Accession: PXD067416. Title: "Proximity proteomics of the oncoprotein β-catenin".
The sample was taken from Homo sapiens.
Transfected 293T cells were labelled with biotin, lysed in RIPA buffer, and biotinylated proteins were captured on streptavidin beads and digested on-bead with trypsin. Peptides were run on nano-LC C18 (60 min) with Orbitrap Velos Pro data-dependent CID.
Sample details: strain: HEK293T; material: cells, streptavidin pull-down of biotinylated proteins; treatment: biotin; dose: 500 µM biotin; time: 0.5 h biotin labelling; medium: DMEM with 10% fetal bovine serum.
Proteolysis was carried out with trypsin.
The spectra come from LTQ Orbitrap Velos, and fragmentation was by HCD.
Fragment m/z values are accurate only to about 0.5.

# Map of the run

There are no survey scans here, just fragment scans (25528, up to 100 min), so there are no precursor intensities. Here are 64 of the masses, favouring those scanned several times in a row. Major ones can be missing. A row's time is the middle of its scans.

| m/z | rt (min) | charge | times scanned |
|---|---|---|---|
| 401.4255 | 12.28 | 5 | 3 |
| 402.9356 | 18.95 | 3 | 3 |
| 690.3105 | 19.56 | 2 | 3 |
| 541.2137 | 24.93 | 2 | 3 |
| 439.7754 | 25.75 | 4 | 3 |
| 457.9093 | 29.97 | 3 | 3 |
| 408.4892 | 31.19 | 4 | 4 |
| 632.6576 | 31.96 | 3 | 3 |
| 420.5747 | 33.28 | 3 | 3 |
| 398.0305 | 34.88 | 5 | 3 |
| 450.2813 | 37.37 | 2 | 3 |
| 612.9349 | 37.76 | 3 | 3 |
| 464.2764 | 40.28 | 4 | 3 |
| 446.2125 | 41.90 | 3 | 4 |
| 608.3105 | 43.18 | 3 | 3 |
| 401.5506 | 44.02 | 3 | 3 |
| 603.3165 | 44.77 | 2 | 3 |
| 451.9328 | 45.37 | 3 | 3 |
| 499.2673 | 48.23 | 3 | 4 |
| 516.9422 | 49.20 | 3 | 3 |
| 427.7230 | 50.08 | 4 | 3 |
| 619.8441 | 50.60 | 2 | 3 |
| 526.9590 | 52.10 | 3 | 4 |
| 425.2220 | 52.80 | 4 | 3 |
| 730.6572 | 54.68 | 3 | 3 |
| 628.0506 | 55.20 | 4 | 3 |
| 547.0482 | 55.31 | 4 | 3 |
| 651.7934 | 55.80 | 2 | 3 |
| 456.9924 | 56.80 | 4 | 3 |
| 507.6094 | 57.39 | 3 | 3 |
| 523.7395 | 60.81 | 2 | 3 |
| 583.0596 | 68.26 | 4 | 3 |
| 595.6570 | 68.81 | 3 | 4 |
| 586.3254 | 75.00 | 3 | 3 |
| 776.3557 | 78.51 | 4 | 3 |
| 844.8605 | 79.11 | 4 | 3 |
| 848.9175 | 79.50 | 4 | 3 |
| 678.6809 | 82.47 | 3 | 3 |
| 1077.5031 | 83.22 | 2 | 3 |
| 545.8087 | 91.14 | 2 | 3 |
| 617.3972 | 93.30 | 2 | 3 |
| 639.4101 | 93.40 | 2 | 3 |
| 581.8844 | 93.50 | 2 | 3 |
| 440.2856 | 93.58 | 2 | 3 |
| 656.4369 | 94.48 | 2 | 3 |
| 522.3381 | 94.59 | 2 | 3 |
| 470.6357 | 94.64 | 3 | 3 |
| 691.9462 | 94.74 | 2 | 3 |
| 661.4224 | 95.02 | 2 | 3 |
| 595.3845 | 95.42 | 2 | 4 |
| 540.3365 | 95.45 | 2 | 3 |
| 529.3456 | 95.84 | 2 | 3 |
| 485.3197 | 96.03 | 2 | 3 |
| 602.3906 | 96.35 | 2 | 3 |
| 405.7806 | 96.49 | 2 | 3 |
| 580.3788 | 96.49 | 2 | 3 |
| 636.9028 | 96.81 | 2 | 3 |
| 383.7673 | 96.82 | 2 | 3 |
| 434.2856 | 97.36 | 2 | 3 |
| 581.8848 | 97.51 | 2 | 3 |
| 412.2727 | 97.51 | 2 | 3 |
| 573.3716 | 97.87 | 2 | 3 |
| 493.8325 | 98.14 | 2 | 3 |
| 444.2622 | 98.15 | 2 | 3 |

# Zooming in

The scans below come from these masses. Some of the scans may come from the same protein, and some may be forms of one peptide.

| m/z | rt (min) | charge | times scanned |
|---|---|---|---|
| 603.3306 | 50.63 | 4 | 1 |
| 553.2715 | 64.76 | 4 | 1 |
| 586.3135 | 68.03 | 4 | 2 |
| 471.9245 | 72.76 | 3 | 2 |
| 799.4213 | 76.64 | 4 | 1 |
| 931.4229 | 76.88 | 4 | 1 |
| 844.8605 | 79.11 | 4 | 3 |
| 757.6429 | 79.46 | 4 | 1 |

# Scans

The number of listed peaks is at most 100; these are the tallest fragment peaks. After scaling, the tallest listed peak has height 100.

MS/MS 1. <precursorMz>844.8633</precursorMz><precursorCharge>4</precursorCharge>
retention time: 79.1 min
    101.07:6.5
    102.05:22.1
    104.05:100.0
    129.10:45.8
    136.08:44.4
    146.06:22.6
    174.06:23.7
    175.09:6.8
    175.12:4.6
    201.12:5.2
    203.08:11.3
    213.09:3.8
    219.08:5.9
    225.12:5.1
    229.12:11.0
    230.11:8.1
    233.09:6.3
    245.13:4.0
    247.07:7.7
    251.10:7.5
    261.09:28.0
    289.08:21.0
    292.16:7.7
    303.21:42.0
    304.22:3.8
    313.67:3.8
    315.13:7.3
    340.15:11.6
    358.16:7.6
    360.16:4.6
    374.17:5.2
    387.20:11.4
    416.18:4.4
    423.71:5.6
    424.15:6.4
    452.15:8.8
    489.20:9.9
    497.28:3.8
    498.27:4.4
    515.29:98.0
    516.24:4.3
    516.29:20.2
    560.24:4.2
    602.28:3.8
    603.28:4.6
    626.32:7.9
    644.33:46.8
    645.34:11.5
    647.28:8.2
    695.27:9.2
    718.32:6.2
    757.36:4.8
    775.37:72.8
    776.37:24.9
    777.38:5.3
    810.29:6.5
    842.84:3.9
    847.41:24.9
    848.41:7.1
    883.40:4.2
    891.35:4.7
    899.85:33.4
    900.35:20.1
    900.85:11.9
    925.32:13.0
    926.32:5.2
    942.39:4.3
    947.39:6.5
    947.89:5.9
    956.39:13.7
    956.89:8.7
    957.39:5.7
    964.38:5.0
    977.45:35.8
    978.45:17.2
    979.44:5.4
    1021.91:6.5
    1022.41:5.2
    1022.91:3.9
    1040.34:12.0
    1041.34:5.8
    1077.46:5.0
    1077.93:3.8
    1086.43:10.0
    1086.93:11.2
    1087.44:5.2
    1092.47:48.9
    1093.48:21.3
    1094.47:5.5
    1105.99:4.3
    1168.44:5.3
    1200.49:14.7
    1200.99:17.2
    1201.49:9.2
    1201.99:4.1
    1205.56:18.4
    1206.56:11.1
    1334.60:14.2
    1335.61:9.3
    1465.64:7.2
Rank 1: KEGSNDELSENEEDLEEKSESEGSDYSPNK with an M+2 precursor
Conf.: 0.65
Assignments:
a1 101.07
y1-H2O 129.10
Y immonium 136.08
y2 261.09
b3 315.13
y3-H2O 340.15
y3 358.16
b5-H2O 498.27
b11^2+ 602.28
y7 810.29
y16^2+ 899.85
b9-H2O 942.39
b26^3+ 977.45
y18^2+ 1021.91
y19^2+ 1086.93
b26^2+ 1465.64

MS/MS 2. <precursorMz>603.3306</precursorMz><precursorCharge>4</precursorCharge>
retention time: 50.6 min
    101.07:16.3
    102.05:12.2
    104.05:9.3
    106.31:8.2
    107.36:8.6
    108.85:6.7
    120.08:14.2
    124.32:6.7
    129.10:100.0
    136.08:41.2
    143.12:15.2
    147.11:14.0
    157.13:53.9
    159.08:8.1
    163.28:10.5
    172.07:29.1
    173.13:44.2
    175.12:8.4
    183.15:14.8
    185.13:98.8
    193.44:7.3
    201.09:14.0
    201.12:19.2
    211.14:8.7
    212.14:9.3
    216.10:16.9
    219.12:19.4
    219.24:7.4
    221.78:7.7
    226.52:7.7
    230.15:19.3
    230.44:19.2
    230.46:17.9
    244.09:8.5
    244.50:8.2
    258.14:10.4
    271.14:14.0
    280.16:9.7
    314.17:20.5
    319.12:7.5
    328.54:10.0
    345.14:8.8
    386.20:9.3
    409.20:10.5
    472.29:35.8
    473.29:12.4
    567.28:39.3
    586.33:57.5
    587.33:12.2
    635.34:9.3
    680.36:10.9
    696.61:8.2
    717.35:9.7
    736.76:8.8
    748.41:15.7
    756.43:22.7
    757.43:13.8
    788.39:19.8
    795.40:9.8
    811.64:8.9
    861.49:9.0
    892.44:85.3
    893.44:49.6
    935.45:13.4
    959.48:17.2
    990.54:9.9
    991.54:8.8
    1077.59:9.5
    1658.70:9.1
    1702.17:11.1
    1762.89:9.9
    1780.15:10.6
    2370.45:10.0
Rank 1: TKPIVKPQTSPEYGQGINPISR
Conf.: 0.90
Assignments:
Y immonium 136.08
y1-H2O 157.13
y1 175.12
b2-H2O 212.14
b2 230.15
y2-H2O 244.09
y4 472.29
y4 isotope 473.29
y5 586.33
y5 isotope 587.33
b20^3+ 717.35
y7 756.43
y7 isotope 757.43
b8 892.44
b8 isotope 893.44

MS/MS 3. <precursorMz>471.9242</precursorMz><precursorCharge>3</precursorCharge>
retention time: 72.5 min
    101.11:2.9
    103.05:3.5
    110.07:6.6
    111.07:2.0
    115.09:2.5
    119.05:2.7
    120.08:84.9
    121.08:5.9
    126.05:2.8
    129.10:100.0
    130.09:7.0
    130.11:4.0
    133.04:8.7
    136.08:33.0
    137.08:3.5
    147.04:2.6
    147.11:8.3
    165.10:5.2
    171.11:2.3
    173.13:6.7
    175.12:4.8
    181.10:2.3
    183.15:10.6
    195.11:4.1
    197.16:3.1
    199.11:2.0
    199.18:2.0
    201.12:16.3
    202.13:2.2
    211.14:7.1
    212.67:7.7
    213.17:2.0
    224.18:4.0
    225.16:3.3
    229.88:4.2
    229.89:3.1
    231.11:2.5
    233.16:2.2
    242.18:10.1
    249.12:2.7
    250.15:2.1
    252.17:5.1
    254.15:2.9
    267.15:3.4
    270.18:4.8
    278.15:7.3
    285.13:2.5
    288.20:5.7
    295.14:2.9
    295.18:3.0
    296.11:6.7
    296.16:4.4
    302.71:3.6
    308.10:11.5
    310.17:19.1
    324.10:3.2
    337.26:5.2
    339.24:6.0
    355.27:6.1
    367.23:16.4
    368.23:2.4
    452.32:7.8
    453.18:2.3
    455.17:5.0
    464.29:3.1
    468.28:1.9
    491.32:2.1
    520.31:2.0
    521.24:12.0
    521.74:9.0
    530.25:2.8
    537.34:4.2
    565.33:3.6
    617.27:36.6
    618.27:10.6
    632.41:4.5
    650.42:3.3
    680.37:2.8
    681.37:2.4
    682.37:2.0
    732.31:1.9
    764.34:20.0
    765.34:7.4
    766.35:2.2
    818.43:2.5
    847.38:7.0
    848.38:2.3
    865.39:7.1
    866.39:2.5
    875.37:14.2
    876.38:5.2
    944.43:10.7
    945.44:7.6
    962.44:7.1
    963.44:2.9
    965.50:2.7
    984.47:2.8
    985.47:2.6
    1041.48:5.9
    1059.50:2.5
Rank 1: IAGLPDLTFMHAK
Conf.: 0.99
Assignments:
H immonium 110.07
F immonium 120.08
y1-H2O 129.10
y1 147.11
y2-NH3 201.12
b3 242.18
b5 452.32
b5 isotope 453.18
y4-H2O 468.28
y9-H2O^2+ or b10-H2O^2+ 521.24
b7 680.37
y7 847.38
y7 isotope 848.38
y8-H2O 944.43
y8-H2O isotope 945.44
y8 962.44
y8 isotope 963.44

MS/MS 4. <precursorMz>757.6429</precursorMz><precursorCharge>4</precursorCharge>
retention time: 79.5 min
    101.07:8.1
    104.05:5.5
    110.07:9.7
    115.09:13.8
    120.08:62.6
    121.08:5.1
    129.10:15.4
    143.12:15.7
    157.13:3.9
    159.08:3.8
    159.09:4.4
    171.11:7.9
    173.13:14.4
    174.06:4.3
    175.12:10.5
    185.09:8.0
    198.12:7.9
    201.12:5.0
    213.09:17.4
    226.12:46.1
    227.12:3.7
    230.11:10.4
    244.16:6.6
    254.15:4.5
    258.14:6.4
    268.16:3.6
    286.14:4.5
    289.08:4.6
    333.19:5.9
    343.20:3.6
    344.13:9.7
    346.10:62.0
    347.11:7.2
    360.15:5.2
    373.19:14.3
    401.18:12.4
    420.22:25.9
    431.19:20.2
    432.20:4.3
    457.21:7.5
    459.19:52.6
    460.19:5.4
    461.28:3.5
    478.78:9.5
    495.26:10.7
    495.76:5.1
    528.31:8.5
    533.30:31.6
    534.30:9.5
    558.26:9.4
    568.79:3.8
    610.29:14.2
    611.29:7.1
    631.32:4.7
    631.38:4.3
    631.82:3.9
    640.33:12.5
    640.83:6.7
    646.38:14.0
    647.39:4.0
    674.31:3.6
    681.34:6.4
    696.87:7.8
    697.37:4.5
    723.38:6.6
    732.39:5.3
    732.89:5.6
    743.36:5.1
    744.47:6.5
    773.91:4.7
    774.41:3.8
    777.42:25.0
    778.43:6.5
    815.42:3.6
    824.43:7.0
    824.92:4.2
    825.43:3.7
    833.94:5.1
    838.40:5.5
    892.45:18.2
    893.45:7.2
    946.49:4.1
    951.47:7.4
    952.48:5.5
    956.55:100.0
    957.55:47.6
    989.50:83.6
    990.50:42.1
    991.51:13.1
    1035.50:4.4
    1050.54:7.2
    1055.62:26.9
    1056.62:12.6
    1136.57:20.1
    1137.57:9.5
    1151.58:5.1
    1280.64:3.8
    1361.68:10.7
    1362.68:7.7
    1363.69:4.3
Rank 1: GTLKGHNGWVTQIATTPQFPDMILSASR with an M+1 precursor
Conf.: 0.90
Assignments:
M immonium 104.05
H immonium 110.07
F immonium 120.08
y1-H2O 157.13
y1 175.12
b3-H2O 254.15
y3 333.19
y4 420.22
b5 457.21
y9^2+ 495.26
y5 533.30
y5 isotope 534.30
y10^2+ 568.79
b12^2+ 640.33
y6 646.38
y6 isotope 647.39
y12^2+ 681.34
b13^2+ 696.87
y7 777.42
y7 isotope 778.43
y8 892.45
y8 isotope 893.45
b9 951.47
b9 isotope 952.48
y9 989.50
y9 isotope 990.50
b10 1050.54
y10 1136.57
y10 isotope 1137.57
b11 1151.58
y12 1361.68
y12 isotope 1362.68

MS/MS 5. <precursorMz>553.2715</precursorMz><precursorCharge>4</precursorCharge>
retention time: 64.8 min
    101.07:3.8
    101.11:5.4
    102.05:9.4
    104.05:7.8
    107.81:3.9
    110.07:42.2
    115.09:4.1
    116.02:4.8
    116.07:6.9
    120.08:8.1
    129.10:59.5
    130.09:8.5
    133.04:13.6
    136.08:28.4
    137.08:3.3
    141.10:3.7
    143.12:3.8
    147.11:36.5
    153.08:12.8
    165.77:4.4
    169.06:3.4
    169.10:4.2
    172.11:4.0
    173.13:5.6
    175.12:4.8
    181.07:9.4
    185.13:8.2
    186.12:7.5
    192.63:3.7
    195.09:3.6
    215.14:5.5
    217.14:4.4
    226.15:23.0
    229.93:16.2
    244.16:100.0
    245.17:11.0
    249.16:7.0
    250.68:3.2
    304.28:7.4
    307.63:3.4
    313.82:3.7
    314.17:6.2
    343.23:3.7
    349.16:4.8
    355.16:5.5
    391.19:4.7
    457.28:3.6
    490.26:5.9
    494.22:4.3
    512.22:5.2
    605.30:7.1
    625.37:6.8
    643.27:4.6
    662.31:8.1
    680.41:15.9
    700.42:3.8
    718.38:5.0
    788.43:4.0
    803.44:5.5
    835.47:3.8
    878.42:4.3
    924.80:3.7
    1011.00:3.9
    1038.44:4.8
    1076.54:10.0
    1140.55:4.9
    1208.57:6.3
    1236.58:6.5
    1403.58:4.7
Rank 1: GWSVMYSIRDTHDTAPVFK
Conf.: 0.90
Assignments:
M immonium 104.05
H immonium 110.07
F immonium 120.08
y1-H2O 129.10
Y immonium 136.08
y1 147.11
b2-H2O 226.15
b2 244.16
y4 490.26
y6 662.31
y12^2+ 700.42

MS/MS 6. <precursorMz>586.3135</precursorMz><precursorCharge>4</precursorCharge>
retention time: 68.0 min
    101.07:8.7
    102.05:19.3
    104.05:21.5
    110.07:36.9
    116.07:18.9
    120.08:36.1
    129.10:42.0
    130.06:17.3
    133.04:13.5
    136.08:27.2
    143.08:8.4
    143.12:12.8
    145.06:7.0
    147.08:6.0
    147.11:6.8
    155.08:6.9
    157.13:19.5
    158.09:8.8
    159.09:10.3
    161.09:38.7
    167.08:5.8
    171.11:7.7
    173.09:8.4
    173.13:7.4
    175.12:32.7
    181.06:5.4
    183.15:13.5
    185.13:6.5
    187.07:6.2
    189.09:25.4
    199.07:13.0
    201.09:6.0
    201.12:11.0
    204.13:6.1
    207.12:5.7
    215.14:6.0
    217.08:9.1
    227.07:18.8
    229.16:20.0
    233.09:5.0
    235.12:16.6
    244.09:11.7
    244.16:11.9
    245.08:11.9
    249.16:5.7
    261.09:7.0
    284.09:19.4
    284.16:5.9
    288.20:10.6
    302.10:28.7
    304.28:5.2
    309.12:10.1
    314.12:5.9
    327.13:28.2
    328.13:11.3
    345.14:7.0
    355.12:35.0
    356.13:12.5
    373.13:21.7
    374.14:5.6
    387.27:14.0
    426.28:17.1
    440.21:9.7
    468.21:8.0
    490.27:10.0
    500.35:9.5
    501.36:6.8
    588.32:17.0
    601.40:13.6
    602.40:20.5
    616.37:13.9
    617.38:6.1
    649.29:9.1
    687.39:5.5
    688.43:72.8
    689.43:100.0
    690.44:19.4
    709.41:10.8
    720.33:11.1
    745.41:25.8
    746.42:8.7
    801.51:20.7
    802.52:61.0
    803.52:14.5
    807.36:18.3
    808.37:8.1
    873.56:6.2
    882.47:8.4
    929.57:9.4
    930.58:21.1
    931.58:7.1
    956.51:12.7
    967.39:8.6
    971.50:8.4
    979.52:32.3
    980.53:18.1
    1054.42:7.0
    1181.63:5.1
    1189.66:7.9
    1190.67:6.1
Rank 1: EDRNSHPPANLPTPASTRILR
Conf.: 0.70
Assignments:
a1 102.05
H immonium 110.07
y1-H2O 157.13
y1 175.12
b3^2+ or y3^2+ 201.12
a2 217.08
b2-H2O 227.07
b2 245.08
y2 288.20
b5 602.40
b11^2+ 616.37
y6 745.41
y6 isotope 746.42
y15^2+ 802.52
b18^2+ or y18^2+ 971.50

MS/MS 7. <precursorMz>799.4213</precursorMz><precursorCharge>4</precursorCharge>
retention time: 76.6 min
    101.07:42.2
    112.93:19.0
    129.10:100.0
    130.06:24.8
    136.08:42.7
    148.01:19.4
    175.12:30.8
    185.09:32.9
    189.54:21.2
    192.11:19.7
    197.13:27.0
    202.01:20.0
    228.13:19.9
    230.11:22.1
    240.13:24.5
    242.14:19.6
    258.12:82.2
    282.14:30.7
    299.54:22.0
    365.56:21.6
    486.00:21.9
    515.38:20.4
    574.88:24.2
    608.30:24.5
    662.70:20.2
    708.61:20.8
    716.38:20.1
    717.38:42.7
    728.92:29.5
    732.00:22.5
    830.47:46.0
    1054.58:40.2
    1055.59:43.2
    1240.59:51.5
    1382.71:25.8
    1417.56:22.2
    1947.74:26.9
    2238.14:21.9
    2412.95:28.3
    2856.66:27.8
Rank 1: QQEEAEWESINVLLM[Oxidation]MHGLKPLSLVKR
Conf.: 0.35
Also possible: QQEEAEWESINVLLMM[Oxidation]HGLKPLSLVKR - 0.25
The doubt is over which residue is modified.
Assignments, assuming the first:
a1 101.07
b2^2+ 129.10
y1 175.12
y3^2+ 202.01
b2-NH3 240.13
y4^2+ or b4^2+ 258.12
y4 515.38
b21^2+ or y21^2+ 1240.59
b16 1947.74

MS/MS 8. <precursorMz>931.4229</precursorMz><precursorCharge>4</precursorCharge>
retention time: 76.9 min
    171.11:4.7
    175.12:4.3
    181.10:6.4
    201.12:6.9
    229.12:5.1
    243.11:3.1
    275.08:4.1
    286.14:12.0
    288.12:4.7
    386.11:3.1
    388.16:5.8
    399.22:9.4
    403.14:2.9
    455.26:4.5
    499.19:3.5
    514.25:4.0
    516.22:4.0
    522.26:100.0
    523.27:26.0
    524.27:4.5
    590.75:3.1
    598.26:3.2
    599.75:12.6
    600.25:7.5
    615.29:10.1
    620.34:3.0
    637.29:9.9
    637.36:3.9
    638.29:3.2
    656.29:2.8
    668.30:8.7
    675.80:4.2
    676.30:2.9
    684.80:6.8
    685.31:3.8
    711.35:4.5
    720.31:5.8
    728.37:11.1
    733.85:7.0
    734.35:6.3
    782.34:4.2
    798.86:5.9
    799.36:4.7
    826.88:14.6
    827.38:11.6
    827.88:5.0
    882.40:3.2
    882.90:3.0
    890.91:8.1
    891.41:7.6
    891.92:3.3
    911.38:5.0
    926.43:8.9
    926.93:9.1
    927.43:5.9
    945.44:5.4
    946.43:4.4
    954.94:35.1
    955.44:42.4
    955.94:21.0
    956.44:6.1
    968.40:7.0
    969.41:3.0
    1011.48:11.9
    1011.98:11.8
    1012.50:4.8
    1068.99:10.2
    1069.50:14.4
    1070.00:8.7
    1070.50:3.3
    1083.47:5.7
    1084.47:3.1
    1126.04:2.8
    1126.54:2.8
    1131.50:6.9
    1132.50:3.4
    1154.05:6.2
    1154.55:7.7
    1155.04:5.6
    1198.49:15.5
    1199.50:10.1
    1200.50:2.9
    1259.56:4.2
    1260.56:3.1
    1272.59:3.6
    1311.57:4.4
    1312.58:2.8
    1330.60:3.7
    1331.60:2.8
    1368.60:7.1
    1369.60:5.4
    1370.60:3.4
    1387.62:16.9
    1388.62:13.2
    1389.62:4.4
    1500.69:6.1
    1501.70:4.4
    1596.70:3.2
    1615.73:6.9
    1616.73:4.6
Rank 1: no peptide assigned

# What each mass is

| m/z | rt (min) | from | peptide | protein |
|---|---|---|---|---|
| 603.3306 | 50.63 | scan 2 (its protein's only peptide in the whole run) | TKPIVKPQTSPEYGQGINPISR | STAU1 (rests on one peptide) |
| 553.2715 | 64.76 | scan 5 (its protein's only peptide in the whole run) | GWSVMYSIRDTHDTAPVFK | CYP26B1 (rests on one peptide) |
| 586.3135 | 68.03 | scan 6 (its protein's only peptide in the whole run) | EDRNSHPPANLPTPASTRILR (uncertain) | LCOR, if the peptide is right (rests on one peptide) |
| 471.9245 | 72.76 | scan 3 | IAGLPDLTFMHAK | AFTPH |
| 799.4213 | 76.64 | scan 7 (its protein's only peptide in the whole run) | QQEEAEWESINVLLM[Oxidation]MHGLKPLSLVKR (only a guess) | CEP70, if the peptide is right (rests on one peptide) |
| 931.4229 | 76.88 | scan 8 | unassigned | - |
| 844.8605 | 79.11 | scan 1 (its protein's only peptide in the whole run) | KEGSNDELSENEEDLEEKSESEGSDYSPNK with an M+2 precursor (uncertain) | CHD5, if the peptide is right (rests on one peptide) |
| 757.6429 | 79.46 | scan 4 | GTLKGHNGWVTQIATTPQFPDMILSASR with an M+1 precursor | RACK1 |